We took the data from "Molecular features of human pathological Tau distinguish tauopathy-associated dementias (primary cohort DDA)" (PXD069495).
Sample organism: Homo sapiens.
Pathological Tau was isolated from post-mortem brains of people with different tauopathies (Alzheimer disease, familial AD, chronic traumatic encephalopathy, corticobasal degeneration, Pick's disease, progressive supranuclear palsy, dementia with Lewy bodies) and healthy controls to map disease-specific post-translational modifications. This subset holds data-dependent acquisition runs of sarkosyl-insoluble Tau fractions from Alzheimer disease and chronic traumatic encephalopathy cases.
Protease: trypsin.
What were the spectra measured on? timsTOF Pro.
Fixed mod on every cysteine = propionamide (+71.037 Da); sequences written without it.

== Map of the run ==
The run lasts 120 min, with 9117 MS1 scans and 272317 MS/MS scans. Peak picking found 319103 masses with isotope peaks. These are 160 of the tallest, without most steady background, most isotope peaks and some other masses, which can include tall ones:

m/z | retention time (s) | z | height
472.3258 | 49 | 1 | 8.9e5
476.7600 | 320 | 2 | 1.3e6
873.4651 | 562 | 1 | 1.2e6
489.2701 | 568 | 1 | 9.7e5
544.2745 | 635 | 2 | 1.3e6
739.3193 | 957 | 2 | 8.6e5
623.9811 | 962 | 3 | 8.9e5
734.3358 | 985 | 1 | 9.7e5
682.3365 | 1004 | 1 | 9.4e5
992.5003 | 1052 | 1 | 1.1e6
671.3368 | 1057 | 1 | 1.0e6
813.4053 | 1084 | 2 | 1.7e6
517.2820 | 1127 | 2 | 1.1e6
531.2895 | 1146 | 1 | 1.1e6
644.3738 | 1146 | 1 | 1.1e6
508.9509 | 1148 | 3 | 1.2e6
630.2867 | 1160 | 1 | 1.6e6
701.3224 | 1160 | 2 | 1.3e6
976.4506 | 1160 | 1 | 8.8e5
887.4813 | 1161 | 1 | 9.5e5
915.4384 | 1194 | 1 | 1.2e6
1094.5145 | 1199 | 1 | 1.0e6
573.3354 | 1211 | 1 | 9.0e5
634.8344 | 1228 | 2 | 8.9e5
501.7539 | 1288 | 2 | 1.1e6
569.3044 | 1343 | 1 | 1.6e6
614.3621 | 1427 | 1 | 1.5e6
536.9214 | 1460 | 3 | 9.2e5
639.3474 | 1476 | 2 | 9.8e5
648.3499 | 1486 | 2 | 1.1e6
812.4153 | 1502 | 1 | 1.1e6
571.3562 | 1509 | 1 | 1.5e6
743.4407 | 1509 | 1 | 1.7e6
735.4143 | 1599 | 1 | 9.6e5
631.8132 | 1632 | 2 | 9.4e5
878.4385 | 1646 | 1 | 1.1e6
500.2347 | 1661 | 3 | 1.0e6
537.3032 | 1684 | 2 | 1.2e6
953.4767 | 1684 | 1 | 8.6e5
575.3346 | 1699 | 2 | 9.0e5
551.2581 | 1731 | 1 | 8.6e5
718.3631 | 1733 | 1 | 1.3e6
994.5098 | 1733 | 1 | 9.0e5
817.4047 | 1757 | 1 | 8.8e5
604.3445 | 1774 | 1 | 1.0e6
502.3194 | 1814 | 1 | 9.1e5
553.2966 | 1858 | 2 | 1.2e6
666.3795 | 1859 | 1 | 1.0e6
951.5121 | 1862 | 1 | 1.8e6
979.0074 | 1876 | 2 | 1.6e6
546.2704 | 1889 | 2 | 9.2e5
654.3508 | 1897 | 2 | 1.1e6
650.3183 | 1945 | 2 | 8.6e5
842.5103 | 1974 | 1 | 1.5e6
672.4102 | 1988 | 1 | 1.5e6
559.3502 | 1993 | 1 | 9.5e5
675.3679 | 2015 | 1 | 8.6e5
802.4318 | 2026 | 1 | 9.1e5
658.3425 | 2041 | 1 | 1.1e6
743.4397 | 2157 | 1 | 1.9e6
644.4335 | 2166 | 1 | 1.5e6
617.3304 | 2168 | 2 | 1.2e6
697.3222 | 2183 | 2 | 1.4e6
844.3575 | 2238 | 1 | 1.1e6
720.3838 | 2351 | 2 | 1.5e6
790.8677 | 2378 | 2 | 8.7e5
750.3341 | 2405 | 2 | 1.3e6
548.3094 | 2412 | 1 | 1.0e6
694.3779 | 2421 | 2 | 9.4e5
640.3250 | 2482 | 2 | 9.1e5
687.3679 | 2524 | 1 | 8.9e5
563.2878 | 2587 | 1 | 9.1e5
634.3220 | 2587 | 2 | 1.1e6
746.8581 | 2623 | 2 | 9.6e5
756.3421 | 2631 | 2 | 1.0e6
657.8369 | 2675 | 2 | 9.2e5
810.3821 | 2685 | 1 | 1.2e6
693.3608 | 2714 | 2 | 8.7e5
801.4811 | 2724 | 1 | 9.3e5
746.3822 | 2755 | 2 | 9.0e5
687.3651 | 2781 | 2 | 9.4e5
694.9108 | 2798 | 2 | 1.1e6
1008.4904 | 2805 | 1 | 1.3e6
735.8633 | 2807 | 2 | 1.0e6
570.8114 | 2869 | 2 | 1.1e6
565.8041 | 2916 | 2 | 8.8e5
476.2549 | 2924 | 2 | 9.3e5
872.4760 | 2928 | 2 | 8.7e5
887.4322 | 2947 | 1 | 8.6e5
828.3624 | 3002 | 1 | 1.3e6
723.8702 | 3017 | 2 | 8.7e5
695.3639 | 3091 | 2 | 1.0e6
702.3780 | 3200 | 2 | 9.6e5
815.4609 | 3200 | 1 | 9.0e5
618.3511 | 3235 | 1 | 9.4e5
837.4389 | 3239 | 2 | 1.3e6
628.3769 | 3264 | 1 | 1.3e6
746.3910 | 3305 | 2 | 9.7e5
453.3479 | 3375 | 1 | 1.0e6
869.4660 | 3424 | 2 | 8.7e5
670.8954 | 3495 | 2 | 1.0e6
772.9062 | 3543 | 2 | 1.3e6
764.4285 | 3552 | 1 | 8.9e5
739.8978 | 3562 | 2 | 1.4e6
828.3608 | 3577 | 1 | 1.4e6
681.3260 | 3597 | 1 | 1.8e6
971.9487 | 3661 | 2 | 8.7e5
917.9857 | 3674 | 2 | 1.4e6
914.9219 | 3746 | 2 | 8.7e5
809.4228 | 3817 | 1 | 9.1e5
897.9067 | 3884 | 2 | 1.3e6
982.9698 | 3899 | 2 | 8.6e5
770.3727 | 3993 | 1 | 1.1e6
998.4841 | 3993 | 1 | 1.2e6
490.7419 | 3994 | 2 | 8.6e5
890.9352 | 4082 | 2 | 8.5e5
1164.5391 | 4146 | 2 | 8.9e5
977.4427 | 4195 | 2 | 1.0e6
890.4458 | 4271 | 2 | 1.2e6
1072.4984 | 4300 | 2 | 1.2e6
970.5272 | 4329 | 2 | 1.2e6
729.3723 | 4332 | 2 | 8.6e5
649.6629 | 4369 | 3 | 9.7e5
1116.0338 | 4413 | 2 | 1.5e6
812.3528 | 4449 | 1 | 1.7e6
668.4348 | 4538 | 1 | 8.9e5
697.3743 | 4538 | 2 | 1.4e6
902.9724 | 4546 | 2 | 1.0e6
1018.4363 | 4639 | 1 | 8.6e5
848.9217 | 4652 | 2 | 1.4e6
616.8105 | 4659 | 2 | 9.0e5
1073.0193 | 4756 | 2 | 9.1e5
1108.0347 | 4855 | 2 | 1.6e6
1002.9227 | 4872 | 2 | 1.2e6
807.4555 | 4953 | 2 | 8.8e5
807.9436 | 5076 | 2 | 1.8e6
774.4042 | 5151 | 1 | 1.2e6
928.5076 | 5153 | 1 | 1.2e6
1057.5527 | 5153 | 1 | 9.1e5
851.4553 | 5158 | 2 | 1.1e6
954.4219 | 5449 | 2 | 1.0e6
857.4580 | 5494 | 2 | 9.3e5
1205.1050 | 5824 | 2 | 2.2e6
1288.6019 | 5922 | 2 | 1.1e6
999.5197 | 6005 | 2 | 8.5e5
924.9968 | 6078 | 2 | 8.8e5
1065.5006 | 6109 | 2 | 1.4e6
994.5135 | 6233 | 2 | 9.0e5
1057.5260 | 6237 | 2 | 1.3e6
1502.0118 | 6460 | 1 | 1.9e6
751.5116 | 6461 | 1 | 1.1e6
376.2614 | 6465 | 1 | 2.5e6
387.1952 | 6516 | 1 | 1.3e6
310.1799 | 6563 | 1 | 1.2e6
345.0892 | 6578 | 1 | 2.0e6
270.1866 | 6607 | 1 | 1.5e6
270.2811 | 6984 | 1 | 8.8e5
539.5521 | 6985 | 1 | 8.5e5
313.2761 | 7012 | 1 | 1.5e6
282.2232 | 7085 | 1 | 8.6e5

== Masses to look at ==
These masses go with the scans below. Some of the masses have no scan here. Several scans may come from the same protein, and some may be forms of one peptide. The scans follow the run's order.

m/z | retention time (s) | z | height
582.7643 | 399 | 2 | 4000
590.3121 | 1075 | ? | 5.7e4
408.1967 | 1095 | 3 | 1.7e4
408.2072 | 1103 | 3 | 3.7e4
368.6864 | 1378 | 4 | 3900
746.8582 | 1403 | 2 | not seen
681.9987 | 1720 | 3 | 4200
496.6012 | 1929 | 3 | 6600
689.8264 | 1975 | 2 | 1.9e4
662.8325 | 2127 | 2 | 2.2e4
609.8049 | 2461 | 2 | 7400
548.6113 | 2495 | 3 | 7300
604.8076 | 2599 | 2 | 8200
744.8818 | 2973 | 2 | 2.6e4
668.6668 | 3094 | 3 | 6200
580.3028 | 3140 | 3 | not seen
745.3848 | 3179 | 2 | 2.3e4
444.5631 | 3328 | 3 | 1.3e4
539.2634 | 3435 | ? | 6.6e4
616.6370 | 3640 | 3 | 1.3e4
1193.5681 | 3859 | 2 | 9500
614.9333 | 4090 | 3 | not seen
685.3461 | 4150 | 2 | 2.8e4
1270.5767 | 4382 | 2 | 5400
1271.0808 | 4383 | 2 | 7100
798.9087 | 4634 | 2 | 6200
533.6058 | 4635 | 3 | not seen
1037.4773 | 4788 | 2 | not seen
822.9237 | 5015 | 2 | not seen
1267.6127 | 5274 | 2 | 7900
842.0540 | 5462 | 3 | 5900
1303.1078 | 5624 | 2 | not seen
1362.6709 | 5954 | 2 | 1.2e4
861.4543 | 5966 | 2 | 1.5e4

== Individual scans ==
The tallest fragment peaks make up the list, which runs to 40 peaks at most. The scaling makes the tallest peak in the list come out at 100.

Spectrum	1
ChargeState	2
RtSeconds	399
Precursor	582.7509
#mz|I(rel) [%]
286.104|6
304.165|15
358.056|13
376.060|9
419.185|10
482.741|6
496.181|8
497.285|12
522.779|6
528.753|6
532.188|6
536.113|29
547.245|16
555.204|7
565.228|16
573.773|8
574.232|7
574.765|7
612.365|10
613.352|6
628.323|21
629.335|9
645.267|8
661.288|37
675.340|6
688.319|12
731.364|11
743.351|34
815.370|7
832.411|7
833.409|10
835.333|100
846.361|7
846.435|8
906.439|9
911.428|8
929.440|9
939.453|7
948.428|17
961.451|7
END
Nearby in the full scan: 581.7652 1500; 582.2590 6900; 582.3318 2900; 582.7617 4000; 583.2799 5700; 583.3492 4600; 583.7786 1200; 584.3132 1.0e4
Top candidate: DTICNQDER
Match probability: 0.99
Could also be: none found
From: Coronin-1C (CORO1C, Q9ULV4)
Assignments:
ion	m/z
y6	835.333
y5	661.288
y7	948.428
y4	547.245
y2	304.165
y3	419.185
precursor-17^2+	574.232

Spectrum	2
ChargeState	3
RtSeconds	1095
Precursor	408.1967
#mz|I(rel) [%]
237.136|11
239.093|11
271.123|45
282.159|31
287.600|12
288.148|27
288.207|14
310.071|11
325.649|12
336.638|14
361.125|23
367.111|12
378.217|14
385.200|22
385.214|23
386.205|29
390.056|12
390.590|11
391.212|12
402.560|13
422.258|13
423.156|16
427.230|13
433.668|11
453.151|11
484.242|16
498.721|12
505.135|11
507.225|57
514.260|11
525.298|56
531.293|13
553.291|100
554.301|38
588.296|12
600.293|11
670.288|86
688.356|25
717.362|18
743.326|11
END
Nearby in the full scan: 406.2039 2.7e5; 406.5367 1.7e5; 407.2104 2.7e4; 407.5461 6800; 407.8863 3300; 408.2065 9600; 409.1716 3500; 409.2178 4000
Top candidate: MRPPAYCDAK
Match probability: 0.75
Could also be: none of these - 0.25
From: Annexin A6 (ANXA6, P08133), if the peptide is right
Assignments:
ion	m/z
b5	553.291
y5	670.288
y4	507.225
a5	525.298
b2-17	271.123
b2	288.148
b3	385.200

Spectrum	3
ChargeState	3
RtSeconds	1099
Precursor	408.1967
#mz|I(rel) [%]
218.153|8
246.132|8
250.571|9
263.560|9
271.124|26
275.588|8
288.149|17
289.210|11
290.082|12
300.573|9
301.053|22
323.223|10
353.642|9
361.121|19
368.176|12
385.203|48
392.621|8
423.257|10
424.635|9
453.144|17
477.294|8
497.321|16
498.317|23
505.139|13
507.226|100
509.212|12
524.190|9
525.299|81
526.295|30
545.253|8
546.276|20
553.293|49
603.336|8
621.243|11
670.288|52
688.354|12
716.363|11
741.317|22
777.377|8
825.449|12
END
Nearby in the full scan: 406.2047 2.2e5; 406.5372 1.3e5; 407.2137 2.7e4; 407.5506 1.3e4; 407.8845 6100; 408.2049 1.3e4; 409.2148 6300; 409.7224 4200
Top candidate: MRPPAYCDAK
Match probability: 0.99
Could also be: none found
From: Annexin A6 (ANXA6, P08133)
Assignments:
ion	m/z
y4	507.226
a5	525.299
y5	670.288
b5	553.293
b3	385.203
b2-17	271.124
y6	741.317
y9^2+	546.276
int(CDA)	361.121
b2	288.149
int(YCD)	453.144
int(CD)	290.082
b3-17	368.176
b6	716.363
y2	218.153

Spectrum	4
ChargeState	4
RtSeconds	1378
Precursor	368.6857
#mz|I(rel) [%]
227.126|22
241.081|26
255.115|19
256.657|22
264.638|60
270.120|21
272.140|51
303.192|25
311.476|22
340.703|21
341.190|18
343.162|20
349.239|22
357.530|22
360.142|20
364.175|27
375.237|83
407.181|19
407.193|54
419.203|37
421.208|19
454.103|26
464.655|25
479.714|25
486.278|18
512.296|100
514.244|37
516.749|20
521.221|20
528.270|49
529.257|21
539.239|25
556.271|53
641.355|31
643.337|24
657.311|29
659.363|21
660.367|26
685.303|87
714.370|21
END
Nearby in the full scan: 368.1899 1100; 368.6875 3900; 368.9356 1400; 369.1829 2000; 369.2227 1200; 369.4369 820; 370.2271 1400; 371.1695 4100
Top candidate: DRFHEQFHSLR
Match probability: 0.99
Could also be: none found
From: Huntingtin-interacting protein 1-related protein (HIP1R, O75146)
Assignments:
ion	m/z
y4	512.296
b5	685.303
y3	375.237
b4	556.271
b2	272.140
a4	528.270
b3	419.203
y5-18	641.355
a5	657.311
b4-17	539.239
y5	659.363
b4-17^2+	270.120
b5^2+	343.162
b6^2+	407.181

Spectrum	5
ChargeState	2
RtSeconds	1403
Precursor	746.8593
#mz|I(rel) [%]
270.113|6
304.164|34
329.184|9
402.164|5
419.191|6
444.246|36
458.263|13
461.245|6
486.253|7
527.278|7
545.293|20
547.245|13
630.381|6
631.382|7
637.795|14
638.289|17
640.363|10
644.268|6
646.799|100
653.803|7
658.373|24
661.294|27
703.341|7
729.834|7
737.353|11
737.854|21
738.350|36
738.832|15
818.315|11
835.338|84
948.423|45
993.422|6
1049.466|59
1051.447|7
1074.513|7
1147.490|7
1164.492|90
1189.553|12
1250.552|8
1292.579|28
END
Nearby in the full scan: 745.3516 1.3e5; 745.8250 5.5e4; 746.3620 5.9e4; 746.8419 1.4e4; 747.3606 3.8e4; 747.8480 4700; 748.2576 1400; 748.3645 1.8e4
Compared with scan 1, the neutral mass is about 328.22 Da heavier. The peaks in common include scan 1's y2, y3, y4, y5, y6 and y7.
Top candidate: SIKDTICNQDER
Match probability: 0.99
Could also be: none found
From: Coronin-1C (CORO1C, Q9ULV4)
Assignments:
ion	m/z
y10^2+	646.799
y9	1164.492
y6	835.338
y8	1049.466
y7	948.423
b4	444.246
precursor-17^2+	738.350
y2	304.164
y10	1292.579
y5	661.294
b6	658.373
precursor-18^2+	737.854
b5	545.293
y10-17^2+	638.289
y10-18^2+	637.795
y4	547.245
int(IKDT)	458.263
b10	1189.553
y6-17	818.315
b6-18	640.363
y11^2+	703.341
b9	1074.513
b5-18	527.278
y3	419.191
a6	630.381
y5-17	644.268
y3-17	402.164

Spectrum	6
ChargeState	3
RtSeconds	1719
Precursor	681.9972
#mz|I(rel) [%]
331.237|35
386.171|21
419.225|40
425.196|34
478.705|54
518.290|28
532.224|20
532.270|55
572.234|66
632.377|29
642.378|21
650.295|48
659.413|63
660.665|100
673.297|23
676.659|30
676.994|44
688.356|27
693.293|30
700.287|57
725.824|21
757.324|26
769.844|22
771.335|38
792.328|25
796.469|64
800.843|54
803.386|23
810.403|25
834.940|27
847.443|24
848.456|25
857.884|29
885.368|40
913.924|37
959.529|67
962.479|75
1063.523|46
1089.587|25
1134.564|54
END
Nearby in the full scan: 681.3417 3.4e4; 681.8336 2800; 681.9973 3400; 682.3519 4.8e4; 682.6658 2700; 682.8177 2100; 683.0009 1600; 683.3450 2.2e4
Top candidate: HCIM[+15.9949]QANAEYHQSILAK
Match probability: 0.99
Could also be: none found
From: Programmed cell death 6-interacting protein (PDCD6IP, Q8WUM4)
Assignments:
ion	m/z
precursor-64^3+	660.665
y8	959.529
b4	572.234
y7	796.469
y6	659.413
b5	700.287
b13^2+	800.843
b8^2+	478.705
b7	885.368
b6	771.335
b15^2+	913.924
y3	331.237
b3	425.196
b11^2+	693.293
b12^2+	757.324
y14^2+	810.403
b13-17^2+	792.328
b6^2+	386.171
y6-17	642.378

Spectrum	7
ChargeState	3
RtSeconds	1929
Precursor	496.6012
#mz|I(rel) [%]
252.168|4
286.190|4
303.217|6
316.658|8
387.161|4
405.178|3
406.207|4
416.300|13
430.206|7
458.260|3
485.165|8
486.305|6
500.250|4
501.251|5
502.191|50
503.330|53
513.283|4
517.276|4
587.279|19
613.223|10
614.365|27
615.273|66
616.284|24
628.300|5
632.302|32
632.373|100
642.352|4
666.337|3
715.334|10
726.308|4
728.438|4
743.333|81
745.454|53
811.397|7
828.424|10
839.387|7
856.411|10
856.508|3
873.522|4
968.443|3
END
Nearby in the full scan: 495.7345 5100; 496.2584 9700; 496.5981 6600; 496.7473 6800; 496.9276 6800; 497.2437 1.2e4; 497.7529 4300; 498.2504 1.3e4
Top candidate: DDRDLQIESLKR
Match probability: 0.99
Could also be: none found
From: Huntingtin-interacting protein 1-related protein (HIP1R, O75146)
Assignments:
ion	m/z
y5	632.373
b6	743.333
b5	615.273
y6	745.454
y4	503.330
b4	502.191
y5-18	614.365
a5	587.279
y3	416.300
b7	856.411
a6	715.334
a7	828.424
b4-17	485.165
b7-17	839.387
y2	303.217
y4-17	486.305
y4^2+	252.168
y7	873.522
b3	387.161
b6-17	726.308
int(DRDL)	500.250
y2-17	286.190
y6-17	728.438
b8-17	968.443
y11^3+	458.260

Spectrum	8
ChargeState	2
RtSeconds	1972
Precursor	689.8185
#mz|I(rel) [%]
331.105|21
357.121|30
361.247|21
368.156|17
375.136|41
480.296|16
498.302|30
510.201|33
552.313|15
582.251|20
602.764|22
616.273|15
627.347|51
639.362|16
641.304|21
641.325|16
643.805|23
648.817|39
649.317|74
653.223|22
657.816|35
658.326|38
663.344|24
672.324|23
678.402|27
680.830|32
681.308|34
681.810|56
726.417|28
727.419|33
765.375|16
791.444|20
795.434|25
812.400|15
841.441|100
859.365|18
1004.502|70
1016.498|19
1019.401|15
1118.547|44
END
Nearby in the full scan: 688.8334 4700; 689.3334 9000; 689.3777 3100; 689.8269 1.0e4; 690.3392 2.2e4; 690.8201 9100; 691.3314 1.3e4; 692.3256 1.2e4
Top candidate: [+27.9949]-MTNYDVEHTIK
Match probability: 0.80
Could also be: MT[+27.9949]NYDVEHTIK - 0.05; none of these - 0.15
From: Annexin A6 (ANXA6, P08133)
Assignments, assuming the first:
ion	m/z
y7	841.441
y8	1004.502
precursor-17^2+ 13C	681.810
y5	627.347
y9	1118.547
b3	375.136
precursor-17^2+	681.308
b3-18	357.121
y4	498.302
y6	726.417
b5	653.223
y3	361.247
int(EHT)	368.156
y4-18	480.296

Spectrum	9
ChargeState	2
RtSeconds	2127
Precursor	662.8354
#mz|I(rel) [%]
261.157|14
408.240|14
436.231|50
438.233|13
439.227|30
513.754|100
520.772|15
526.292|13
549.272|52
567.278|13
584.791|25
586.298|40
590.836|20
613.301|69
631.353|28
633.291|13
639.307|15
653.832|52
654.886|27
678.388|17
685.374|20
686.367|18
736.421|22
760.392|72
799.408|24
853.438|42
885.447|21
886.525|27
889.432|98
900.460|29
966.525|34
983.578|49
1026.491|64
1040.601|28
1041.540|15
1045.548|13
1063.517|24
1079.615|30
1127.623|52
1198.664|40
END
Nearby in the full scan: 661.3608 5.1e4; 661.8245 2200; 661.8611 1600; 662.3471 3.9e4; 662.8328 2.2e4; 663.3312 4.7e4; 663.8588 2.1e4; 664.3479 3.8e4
Top candidate: VGAAHEELQQSR
Match probability: 0.99
Could also be: none found
From: Prelamin-A/C (LMNA, P02545)
Assignments:
ion	m/z
y8^2+	513.754
y7	889.432
y6	760.392
y11^2+	613.301
y8	1026.491
y9^2+	549.272
precursor-18^2+	653.832
b5	436.231
y5	631.353
y10^2+	584.791
b10	1063.517

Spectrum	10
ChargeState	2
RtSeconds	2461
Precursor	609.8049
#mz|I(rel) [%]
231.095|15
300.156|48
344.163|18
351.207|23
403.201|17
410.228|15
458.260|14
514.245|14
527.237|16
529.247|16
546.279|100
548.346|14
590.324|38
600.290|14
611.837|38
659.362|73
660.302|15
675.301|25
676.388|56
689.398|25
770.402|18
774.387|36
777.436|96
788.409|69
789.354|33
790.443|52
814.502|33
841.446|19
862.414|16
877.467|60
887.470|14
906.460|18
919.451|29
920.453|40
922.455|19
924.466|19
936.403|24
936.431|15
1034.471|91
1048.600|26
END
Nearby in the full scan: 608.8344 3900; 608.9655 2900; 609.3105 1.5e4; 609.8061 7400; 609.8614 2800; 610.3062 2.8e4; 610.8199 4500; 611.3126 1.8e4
Top candidate: ALDMEIHAYR
Match probability: 0.99
Could also be: none found
From: Prelamin-A/C (LMNA, P02545)
Assignments:
ion	m/z
y4	546.279
y8	1034.471
y5	659.362
y6	788.409
b3	300.156
y7	919.451
y6-18	770.402
y4-17	529.247

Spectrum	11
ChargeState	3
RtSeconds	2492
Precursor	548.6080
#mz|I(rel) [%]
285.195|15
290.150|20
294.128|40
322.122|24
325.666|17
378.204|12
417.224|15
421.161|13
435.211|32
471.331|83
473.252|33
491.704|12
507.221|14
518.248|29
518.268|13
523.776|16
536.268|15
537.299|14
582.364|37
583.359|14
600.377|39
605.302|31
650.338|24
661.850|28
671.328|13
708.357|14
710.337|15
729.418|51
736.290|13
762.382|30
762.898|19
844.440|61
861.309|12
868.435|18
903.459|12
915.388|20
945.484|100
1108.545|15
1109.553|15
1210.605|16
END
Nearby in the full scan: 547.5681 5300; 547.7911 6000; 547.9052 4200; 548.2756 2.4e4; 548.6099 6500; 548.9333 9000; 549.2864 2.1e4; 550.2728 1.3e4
Top candidate: CFITYTDEEPVKK
Match probability: 0.99
Could also be: none found
From: Heterogeneous nuclear ribonucleoprotein D-like (HNRNPDL, O14979)
Assignments:
ion	m/z
y8	945.484
y4	471.331
y7	844.440
y6	729.418
a2	294.128
y5	600.377
y5-18	582.364
y8^2+	473.252
b3	435.211
y10^2+	605.302
b4-18	518.248
y11^2+	661.850
b2	322.122
b7	915.388
y9 13C	1109.553
y9	1108.545
int(ITY)	378.204

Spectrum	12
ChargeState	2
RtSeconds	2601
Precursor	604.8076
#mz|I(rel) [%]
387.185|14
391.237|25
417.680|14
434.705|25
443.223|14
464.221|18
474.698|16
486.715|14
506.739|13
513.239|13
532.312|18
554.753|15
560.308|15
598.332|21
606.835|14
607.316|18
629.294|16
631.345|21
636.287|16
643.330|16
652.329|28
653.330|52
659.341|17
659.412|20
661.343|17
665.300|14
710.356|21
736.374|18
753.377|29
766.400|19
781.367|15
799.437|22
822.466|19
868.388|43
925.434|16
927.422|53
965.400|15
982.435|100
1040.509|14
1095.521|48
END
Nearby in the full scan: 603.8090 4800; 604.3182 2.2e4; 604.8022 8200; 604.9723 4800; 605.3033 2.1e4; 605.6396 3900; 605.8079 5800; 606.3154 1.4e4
Top candidate: ILNSCTDLMK
Match probability: 0.99
Could also be: none found
From: Huntingtin-interacting protein 1-related protein (HIP1R, O75146)
Assignments:
ion	m/z
y8	982.435
y9	1095.521
y7	868.388
y3	391.237
y7^2+	434.705
y5	607.316
y8-17	965.400
y6	781.367

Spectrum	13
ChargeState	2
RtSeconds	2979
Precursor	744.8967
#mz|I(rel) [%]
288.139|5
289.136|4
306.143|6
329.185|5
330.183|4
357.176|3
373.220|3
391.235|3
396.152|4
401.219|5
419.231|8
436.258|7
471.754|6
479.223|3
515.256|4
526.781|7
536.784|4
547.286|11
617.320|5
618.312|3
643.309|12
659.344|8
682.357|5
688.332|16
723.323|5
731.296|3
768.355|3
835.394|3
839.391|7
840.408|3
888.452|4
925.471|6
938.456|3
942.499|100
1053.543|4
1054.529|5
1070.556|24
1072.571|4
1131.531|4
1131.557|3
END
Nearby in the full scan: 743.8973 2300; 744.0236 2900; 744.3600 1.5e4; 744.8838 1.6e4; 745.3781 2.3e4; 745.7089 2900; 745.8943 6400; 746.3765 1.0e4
Top candidate: FASLQPVSNQIER
Match probability: 0.90
Could also be: none found
From: Ubiquitin carboxyl-terminal hydrolase CYLD (CYLD, Q9NQC7)
Assignments:
ion	m/z
y8	942.499
y9	1070.556
b5	547.286
y5	659.344
b4	419.231
y9-18^2+	526.781
y8-17	925.471
y8^2+	471.754
b3	306.143
b10-18	1054.529
b4-18	401.219
a4	391.235

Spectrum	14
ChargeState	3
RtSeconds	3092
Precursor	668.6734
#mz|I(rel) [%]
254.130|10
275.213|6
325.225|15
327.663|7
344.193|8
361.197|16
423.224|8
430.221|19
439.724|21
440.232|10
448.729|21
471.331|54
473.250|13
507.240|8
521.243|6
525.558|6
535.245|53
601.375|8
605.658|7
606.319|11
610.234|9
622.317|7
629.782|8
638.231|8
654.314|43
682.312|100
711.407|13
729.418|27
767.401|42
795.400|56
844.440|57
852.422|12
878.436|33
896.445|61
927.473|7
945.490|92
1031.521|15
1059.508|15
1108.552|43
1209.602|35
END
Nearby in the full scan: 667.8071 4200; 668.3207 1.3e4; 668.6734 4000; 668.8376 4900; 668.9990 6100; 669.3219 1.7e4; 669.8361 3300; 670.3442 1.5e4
Compared with scan 11, the neutral mass is about 360.20 Da heavier. Shared peaks include that scan's y4, y6, y7, y8, y8^2+ and y9. Moved by the same mass: that scan's b2 to 682.312 (b5 here), b3 to 795.400 (b6 here).
Top candidate: RGFCFITYTDEEPVKK
Match probability: 0.99
Could also be: none found
From: Heterogeneous nuclear ribonucleoprotein D-like (HNRNPDL, O14979)
Assignments:
ion	m/z
b5	682.312
y8	945.490
b7	896.445
y7	844.440
b6	795.400
y4	471.331
b4	535.245
y9	1108.552
a5	654.314
a6	767.401
y10	1209.602
b7-18	878.436
y6	729.418
b7-18^2+	439.724
b7^2+	448.729
b3	361.197
int(PVK)	325.225
b8	1059.508
a8	1031.521
y8^2+	473.250
y6-18	711.407
b10-17^2+	629.782
y8-18	927.473
y2	275.213

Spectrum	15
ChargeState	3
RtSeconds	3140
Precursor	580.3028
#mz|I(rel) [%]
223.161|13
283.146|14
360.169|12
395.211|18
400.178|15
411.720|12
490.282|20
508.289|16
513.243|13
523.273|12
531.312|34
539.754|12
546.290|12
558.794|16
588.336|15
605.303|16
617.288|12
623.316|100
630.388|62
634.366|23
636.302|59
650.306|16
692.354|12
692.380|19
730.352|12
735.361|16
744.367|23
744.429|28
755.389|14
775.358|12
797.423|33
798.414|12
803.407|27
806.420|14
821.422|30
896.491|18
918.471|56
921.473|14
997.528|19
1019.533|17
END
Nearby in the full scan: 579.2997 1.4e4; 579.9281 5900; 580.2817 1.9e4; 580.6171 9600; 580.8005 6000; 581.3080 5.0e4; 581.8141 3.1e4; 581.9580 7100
Top candidate: HIGSIDPTCNVADVVK
Match probability: 0.99
Could also be: none found
From: [Pyruvate dehydrogenase (acetyl-transferring)] kinase isozyme 3, mitochondrial (PDK3, Q15120)
Assignments:
ion	m/z
b6	623.316
y6	630.388
y8	918.471
y5	531.312
b8	821.422
y7	744.429
b8-18	803.407
b5-18	490.282
b4	395.211
y9	1019.533
y10^2+	558.794
b5	508.289
b6-18	605.303
a2	223.161

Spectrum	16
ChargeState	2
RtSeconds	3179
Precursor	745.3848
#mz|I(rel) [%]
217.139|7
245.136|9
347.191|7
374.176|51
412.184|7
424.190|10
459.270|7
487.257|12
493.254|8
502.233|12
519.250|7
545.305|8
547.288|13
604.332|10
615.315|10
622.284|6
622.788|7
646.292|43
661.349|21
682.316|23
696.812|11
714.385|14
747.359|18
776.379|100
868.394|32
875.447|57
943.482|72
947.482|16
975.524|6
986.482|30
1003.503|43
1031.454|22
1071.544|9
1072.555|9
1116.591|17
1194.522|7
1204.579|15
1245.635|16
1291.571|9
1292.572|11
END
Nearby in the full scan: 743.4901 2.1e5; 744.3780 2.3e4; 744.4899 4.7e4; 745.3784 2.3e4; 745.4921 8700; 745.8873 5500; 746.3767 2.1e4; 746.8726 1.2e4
Compared with scan 13, the neutral mass is about 0.98 Da heavier. The peaks in common include scan 13's b5. Moved by the same mass: scan 13's y8 to 943.482, y9 to 1071.544.
Top candidate: FASLQPVSN[+0.9840]QIER
Match probability: 0.70
Could also be: none of these - 0.30
From: Ubiquitin carboxyl-terminal hydrolase CYLD (CYLD, Q9NQC7), if the peptide is right
Assignments:
ion	m/z
y8	943.482
y6	747.359
b5	547.288
y9 13C	1072.555
y9	1071.544
y4	545.305

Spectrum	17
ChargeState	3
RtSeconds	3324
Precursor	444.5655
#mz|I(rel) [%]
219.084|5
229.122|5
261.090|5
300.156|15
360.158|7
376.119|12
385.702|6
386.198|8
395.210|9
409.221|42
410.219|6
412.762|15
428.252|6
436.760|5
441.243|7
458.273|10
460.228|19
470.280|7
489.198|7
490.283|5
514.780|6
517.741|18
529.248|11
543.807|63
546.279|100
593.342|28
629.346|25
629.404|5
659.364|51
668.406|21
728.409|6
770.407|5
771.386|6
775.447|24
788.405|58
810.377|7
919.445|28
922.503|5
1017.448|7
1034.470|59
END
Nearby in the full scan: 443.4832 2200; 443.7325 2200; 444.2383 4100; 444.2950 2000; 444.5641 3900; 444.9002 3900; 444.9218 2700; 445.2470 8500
Compared with scan 10, the neutral mass is about 113.08 Da heavier. Recurring here: scan 10's y4, y5, y6, y7 and y8.
Top candidate: LALDMEIHAYR
Match probability: 0.99
Could also be: none found
From: Prelamin-A/C (LMNA, P02545)
Assignments:
ion	m/z
y4	546.279
y8	1034.470
y6	788.405
y5	659.364
y3	409.221
y7	919.445
y7^2+	460.228
y8^2+	517.741
int(ALD)	300.156
int(DME)	376.119
y4-17	529.248
y6-17^2+	386.198
int(LDM)	360.158
y8-17	1017.448
y6-18^2+	385.702
y6-17	771.386
int(ME)	261.090

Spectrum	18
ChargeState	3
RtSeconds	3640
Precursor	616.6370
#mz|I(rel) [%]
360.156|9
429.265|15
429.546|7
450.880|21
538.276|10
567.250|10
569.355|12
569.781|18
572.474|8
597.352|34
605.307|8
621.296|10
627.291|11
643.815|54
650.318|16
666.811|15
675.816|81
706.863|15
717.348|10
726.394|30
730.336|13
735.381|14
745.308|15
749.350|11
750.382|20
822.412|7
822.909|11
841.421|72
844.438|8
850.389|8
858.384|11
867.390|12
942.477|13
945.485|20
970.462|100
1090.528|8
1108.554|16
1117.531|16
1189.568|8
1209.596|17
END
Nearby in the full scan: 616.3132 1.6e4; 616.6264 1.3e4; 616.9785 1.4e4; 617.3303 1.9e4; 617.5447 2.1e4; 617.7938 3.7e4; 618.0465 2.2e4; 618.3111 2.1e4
Against scan 14, this peptide measures about 156.11 Da lighter. Recurring here: that scan's y7, y8, y9 and y10.
Top candidate: GFCFITYTDEEPVKK
Match probability: 0.90
Could also be: none found
From: Heterogeneous nuclear ribonucleoprotein D-like (HNRNPDL, O14979)
Assignments:
ion	m/z
y8	945.485
y10	1209.596
y9	1108.554
y12^2+	735.381
y13^2+ 13C	822.909
b5-18	621.296
y10^2+	605.307
y7	844.438
y9-18	1090.528
y13^2+	822.412

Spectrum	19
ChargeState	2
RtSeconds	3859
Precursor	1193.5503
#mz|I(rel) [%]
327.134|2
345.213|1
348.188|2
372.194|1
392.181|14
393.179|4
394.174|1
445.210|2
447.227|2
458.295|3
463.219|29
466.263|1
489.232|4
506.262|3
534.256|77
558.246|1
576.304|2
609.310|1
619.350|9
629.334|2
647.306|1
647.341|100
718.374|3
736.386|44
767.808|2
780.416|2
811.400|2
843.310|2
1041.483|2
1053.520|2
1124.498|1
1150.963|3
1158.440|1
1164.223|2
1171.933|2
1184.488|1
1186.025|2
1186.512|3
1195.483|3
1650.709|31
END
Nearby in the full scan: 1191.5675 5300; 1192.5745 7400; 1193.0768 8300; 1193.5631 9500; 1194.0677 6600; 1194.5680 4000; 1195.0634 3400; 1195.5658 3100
Top candidate: unidentified

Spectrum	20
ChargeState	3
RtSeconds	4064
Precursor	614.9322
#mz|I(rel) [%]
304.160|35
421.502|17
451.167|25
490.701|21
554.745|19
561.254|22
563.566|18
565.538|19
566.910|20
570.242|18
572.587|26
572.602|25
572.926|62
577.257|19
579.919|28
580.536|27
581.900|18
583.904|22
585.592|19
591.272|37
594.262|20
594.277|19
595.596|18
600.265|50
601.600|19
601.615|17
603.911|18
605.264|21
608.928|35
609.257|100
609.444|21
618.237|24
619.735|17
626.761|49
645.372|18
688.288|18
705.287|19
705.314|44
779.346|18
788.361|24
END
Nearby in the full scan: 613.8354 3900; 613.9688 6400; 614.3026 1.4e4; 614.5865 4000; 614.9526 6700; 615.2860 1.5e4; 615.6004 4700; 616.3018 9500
Top candidate: none found

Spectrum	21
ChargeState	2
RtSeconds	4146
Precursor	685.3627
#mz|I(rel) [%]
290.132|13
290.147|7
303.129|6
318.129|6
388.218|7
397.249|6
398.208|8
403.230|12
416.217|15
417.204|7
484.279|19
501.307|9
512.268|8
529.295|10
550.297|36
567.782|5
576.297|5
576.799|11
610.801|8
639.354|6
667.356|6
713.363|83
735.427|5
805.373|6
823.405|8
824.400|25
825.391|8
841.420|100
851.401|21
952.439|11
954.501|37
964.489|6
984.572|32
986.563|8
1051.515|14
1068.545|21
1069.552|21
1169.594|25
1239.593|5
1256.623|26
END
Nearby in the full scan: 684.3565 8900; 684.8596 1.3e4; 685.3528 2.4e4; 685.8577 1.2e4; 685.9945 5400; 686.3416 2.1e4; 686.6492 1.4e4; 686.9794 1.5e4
Top candidate: ISTNIQYFLDR
Match probability: 0.99
Could also be: none found
From: [Pyruvate dehydrogenase (acetyl-transferring)] kinase isozyme 3, mitochondrial (PDK3, Q15120)
Assignments:
ion	m/z
y6	841.420
y5	713.363
y7	954.501
y4	550.297
y10	1256.623
y6-17	824.400
y9	1169.594
y8	1068.545
y8 13C	1069.552
b4	416.217
y8-17	1051.515
y3	403.230
b5	529.295
a5	501.307
b5-17	512.268
y6-18	823.405
b4-18	398.208
y2	290.147
a4	388.218
b6-18	639.354
int(STN)	303.129
y9-18^2+	576.297
y10-17	1239.593

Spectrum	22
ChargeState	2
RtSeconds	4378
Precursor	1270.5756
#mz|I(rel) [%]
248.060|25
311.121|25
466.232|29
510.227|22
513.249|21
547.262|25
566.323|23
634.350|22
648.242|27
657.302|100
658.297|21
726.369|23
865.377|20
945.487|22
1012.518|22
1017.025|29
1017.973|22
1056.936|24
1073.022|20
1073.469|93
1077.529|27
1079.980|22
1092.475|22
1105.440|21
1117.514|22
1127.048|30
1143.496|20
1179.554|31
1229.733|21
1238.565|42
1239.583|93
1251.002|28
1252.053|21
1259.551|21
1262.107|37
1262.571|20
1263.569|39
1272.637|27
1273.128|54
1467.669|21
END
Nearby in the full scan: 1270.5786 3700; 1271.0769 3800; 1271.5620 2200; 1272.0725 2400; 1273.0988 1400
Top candidate: GSIHDFPGFDPNQDAEALYTAM[+15.9949]K
Match probability: 0.60
Could also be: none of these - 0.40
From: Annexin A6 (ANXA6, P08133), if the peptide is right
Assignments:
ion	m/z
b6	657.302
b10	1073.469
y11-18	1238.565
y4	466.232
b20-17^2+	1079.980
b5	510.227
y13	1467.669
y15^2+	865.377

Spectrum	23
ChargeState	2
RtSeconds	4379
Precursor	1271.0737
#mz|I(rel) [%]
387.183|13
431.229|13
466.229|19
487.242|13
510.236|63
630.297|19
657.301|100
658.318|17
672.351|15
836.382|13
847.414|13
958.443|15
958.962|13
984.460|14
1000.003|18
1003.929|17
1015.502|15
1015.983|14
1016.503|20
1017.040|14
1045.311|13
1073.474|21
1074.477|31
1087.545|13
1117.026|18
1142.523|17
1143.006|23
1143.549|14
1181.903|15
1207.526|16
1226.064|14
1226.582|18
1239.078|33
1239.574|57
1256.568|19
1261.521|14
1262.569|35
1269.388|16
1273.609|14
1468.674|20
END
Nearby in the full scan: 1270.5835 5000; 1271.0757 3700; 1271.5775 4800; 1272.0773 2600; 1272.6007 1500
Top candidate: none found

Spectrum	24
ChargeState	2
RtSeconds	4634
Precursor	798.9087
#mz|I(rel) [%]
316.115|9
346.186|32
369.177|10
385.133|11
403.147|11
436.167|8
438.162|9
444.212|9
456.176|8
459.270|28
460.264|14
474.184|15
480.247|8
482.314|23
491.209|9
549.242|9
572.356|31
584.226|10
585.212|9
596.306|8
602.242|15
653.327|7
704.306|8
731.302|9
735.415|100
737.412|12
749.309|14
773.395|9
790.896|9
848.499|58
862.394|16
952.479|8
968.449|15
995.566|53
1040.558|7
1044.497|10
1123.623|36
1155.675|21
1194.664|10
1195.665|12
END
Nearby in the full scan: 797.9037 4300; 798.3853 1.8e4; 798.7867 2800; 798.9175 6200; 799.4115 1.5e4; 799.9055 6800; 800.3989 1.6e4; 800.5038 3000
Top candidate: GTDEAQFIYILGNR
Match probability: 0.99
Could also be: none found
From: Annexin A6 (ANXA6, P08133)
Assignments:
ion	m/z
y6	735.415
y7	848.499
y8	995.566
y9	1123.623
y3	346.186
y5	572.356
y4	459.270
b8	862.394
b5	474.184
b6	602.242
b7	749.309
y10 13C	1195.665
b4-18	385.133
b4	403.147
y10	1194.664
b6-18	584.226
b6-17	585.212
b7-18	731.302
int(DEA)	316.115
b5-18	456.176

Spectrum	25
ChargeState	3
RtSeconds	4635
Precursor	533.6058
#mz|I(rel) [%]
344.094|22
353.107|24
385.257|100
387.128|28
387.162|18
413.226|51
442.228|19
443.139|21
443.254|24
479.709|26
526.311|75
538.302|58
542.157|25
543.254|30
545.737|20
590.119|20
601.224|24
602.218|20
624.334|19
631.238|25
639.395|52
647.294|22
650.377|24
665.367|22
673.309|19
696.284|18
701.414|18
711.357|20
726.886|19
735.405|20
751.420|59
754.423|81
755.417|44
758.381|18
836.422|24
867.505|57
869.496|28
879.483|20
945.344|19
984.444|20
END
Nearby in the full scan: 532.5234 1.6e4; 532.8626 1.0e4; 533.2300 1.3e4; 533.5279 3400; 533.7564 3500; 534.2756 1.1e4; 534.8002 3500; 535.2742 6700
Top candidate: GTDEDTIIDIITHR
Match probability: 0.90
Could also be: none found
From: Annexin A6 (ANXA6, P08133)
Assignments:
ion	m/z
y6	754.423
y4	526.311
y7	867.505
y5	639.395
y3	413.226
int(DTII)	443.254

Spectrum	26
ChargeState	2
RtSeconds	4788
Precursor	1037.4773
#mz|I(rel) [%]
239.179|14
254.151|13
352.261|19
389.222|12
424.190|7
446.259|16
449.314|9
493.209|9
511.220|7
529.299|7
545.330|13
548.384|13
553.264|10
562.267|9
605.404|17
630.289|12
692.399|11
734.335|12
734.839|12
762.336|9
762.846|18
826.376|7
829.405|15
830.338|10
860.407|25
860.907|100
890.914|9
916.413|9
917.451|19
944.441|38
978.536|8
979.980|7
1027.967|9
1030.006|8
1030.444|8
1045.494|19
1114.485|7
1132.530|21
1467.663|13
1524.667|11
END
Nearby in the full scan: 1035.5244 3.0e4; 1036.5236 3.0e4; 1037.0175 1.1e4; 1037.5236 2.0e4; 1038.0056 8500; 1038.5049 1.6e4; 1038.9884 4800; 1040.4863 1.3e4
Top candidate: QLFQCDEDCGVFVALDK selected as M+2
Match probability: 0.55
Could also be: QLFQ[+0.9840]CDEDCGVFVALDK selected as M+1 - 0.20; none of these - 0.25
From: Ubiquitin carboxyl-terminal hydrolase CYLD (CYLD, Q9NQC7), if the peptide is right
Assignments, assuming the first:
ion	m/z
y4	446.259
y5	545.330
b3	389.222
y6	692.399
precursor-17^2+	1027.967

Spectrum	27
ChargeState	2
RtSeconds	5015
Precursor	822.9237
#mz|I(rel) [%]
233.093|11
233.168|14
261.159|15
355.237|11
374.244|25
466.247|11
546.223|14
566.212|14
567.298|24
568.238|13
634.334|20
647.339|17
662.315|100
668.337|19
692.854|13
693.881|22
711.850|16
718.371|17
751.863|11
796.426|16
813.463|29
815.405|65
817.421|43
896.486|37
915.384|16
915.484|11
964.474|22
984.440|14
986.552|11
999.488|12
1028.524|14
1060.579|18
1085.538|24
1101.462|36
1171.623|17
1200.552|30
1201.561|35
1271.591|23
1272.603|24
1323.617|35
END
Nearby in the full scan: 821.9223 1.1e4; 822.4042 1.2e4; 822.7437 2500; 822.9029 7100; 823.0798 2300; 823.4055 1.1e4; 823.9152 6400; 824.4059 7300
Top candidate: IFLADGNVFTTGFSR
Match probability: 0.99
Could also be: none found
From: Coronin-1C (CORO1C, Q9ULV4)
Assignments:
ion	m/z
y7	815.405
y11 13C	1201.561
y11	1200.552
b3	374.244
y12 13C	1272.603
y5	567.298
y10	1085.538
y12	1271.591
y6	668.337
b2	261.159
a2	233.168
y9	1028.524
y13^2+	692.854
y4	466.247

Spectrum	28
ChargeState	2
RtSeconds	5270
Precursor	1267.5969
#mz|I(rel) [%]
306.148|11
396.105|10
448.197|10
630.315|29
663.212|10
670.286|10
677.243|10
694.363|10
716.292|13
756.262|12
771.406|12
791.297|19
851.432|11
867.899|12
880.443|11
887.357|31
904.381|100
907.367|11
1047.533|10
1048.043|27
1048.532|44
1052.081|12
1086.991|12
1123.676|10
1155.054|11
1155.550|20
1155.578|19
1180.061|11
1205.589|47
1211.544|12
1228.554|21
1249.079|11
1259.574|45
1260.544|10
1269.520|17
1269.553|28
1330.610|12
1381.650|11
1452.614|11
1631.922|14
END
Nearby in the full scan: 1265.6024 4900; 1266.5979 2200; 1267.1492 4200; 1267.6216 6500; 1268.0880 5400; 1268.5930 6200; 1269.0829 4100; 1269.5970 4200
Top candidate: DGGQN[+0.9840]GFNIPQVTPCPEVGEYLK
Match probability: 0.55
Could also be: none of these - 0.45
From: Ubiquitin carboxyl-terminal hydrolase CYLD (CYLD, Q9NQC7), if the peptide is right
Assignments:
ion	m/z
b9	904.381
y10	1205.589
b9-17	887.357
b12	1228.554
b8	791.297
b12-17	1211.544

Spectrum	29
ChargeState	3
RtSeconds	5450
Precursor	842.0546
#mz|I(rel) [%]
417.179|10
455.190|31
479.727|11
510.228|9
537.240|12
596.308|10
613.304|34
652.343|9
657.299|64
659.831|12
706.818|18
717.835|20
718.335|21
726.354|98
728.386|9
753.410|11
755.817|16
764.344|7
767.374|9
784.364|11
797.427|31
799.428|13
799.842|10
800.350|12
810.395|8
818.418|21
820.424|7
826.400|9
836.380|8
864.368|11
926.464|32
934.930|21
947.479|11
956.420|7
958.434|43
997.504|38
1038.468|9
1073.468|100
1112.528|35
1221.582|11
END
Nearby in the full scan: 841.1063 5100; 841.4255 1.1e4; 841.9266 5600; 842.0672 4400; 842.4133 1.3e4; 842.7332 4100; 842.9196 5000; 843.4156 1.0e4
Top candidate: GSIHDFPGFDPNQDAEALYTAMK
Match probability: 0.90
Could also be: none found
From: Annexin A6 (ANXA6, P08133)
Assignments:
ion	m/z
b10	1073.468
y13^2+	726.354
b6	657.299
b9	958.434
y9	997.504
y10	1112.528
y5	613.304
y8	926.464
y7	797.427
int(DPNQ)	455.190
y13-17^2+ 13C	718.335
y13-17^2+	717.835
b13^2+	706.818
b14-17^2+	755.817
b10^2+	537.240
b15^2+ 13C	800.350
b16^2+	864.368
b9^2+	479.727
int(DFPG)	417.179
b15^2+	799.842
b5	510.228
precursor-17^3+	836.380
b18^2+	956.420

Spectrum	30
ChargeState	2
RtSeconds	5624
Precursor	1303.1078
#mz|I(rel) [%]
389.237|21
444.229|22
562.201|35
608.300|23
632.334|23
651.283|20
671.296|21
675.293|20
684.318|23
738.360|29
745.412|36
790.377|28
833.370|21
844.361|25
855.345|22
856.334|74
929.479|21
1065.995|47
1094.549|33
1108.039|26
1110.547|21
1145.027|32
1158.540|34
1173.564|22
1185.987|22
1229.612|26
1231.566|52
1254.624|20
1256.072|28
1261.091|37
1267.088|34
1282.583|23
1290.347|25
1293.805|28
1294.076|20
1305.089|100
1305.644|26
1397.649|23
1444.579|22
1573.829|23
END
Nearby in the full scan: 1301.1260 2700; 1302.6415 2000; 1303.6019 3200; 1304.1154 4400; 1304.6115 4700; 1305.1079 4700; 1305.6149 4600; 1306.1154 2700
Top candidate: M[+15.9949]LCEQYYLVAPELEVEEFNAK
Match probability: 0.60
Could also be: GESAMWRQRM[+15.9949]QQMSEQVHTLR - 0.15; none of these - 0.25
From: [Pyruvate dehydrogenase (acetyl-transferring)] kinase isozyme 3, mitochondrial (PDK3, Q15120), if the peptide is right
Assignments, assuming the first:
ion	m/z
y20^2+	1229.612
y5	608.300
b6	855.345

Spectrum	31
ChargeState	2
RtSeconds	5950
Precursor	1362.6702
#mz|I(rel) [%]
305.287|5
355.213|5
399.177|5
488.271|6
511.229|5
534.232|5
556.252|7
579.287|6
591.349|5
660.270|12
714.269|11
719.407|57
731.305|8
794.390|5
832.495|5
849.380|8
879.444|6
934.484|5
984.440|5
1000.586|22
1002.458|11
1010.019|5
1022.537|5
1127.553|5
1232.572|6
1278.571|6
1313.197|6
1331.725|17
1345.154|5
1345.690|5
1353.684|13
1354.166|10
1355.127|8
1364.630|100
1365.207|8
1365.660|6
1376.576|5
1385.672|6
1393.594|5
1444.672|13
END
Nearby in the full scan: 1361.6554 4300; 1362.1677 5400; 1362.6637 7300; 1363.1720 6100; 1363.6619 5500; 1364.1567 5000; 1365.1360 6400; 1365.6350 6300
Top candidate: NECLEAGTLFQ[+0.9840]DPSFPAIPSALGFK
Match probability: 0.85
Could also be: none of these - 0.15
From: Calpain-2 catalytic subunit (CAPN2, P17655)
Assignments:
ion	m/z
y7	719.407
y10	1000.586
b5	660.270
b9	1002.458
precursor-17^2+	1354.166
b6	731.305
b11	1278.571
y8	832.495
b12-17	1376.576
b9-18	984.440
b12	1393.594

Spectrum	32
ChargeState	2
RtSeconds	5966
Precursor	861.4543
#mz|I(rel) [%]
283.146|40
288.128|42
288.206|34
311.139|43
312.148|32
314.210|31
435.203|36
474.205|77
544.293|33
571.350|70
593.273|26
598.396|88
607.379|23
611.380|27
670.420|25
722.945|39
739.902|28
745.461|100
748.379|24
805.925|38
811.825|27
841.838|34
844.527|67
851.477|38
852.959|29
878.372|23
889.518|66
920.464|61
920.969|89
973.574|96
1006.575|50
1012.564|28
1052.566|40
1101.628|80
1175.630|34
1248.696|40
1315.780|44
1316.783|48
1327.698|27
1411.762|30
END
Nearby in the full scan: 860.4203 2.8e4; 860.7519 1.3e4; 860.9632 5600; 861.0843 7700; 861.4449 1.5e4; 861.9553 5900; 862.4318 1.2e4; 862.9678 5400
Top candidate: YFYFQEVFPVLAAK
Match probability: 0.99
Could also be: none found
From: a variant or close relative of Programmed cell death 6-interacting protein (PDCD6IP, Q8WUM4)
Assignments:
ion	m/z
y7	745.461
y9	973.574
y6	598.396
y10	1101.628
b3	474.205
y8	844.527
b2	311.139
y11	1248.696
a2	283.146
y12	1411.762
b6	878.372

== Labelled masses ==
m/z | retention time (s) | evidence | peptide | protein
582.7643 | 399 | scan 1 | DTICNQDER | CORO1C
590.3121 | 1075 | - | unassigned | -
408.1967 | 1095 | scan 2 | MRPPAYCDAK (uncertain) | ANXA6, if the peptide is right
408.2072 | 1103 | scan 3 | MRPPAYCDAK | ANXA6
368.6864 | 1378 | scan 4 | DRFHEQFHSLR | HIP1R
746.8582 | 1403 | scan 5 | SIKDTICNQDER | CORO1C
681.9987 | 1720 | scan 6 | HCIM[+15.9949]QANAEYHQSILAK | PDCD6IP
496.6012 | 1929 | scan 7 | DDRDLQIESLKR | HIP1R
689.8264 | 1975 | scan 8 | [+27.9949]-MTNYDVEHTIK (site uncertain) | ANXA6
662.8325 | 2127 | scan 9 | VGAAHEELQQSR | LMNA
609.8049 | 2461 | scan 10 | ALDMEIHAYR | LMNA
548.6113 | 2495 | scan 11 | CFITYTDEEPVKK | HNRNPDL
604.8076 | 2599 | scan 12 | ILNSCTDLMK | HIP1R
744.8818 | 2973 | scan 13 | FASLQPVSNQIER | CYLD
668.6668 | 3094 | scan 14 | RGFCFITYTDEEPVKK | HNRNPDL
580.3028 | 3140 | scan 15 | HIGSIDPTCNVADVVK | PDK3
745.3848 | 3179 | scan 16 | FASLQPVSN[+0.9840]QIER (uncertain) | CYLD, if the peptide is right
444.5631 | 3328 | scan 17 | LALDMEIHAYR | LMNA
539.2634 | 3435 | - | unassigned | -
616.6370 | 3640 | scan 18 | GFCFITYTDEEPVKK | HNRNPDL
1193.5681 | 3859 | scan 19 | unassigned | -
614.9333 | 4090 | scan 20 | unassigned | -
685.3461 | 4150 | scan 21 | ISTNIQYFLDR | PDK3
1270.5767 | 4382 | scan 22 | GSIHDFPGFDPNQDAEALYTAM[+15.9949]K (uncertain) | ANXA6, if the peptide is right
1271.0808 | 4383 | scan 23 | unassigned | -
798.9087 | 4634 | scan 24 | GTDEAQFIYILGNR | ANXA6
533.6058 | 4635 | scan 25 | GTDEDTIIDIITHR | ANXA6
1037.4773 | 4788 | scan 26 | QLFQCDEDCGVFVALDK selected as M+2 (uncertain) | CYLD, if the peptide is right
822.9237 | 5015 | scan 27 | IFLADGNVFTTGFSR | CORO1C
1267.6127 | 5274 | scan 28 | DGGQN[+0.9840]GFNIPQVTPCPEVGEYLK (uncertain) | CYLD, if the peptide is right
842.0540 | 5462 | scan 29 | GSIHDFPGFDPNQDAEALYTAMK | ANXA6
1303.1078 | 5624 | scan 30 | M[+15.9949]LCEQYYLVAPELEVEEFNAK (uncertain) | PDK3, if the peptide is right
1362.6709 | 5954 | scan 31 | NECLEAGTLFQ[+0.9840]DPSFPAIPSALGFK | CAPN2
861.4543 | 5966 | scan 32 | YFYFQEVFPVLAAK | a variant or close relative of PDCD6IP

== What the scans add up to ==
- Scans 1, 5 and 27: 3 peptides of Coronin-1C (CORO1C, Q9ULV4). These scans cover residues 225-239 and 450-461 of its 474 residues.
- Scans 3, 8, 24, 25 and 29: 5 peptides of Annexin A6 (ANXA6, P08133). These scans cover residues 12-34, 90-99, 193-206, 380-393 and 569-579 of its 673 residues. Scans 2 and 22 may belong here too.
- Scans 4, 7 and 12: 3 peptides of Huntingtin-interacting protein 1-related protein (HIP1R, O75146). These scans cover residues 251-261, 350-361 and 823-832 of its 1068 residues.
- Scans 6 and 32: 2 peptides of Programmed cell death 6-interacting protein (PDCD6IP, Q8WUM4) or of its close relatives.
- Scans 9, 10 and 17: 3 peptides of Prelamin-A/C (LMNA, P02545). These scans cover residues 285-296 and 367-377 of its 664 residues.
- Scans 11, 14 and 18: 3 peptides of Heterogeneous nuclear ribonucleoprotein D-like (HNRNPDL, O14979). These scans cover residues 274-289 of its 420 residues.
- Scans 15 and 21: 2 peptides of [Pyruvate dehydrogenase (acetyl-transferring)] kinase isozyme 3, mitochondrial (PDK3, Q15120). These scans cover residues 143-153 and 183-198 of its 406 residues. Scan 30 may belong here too.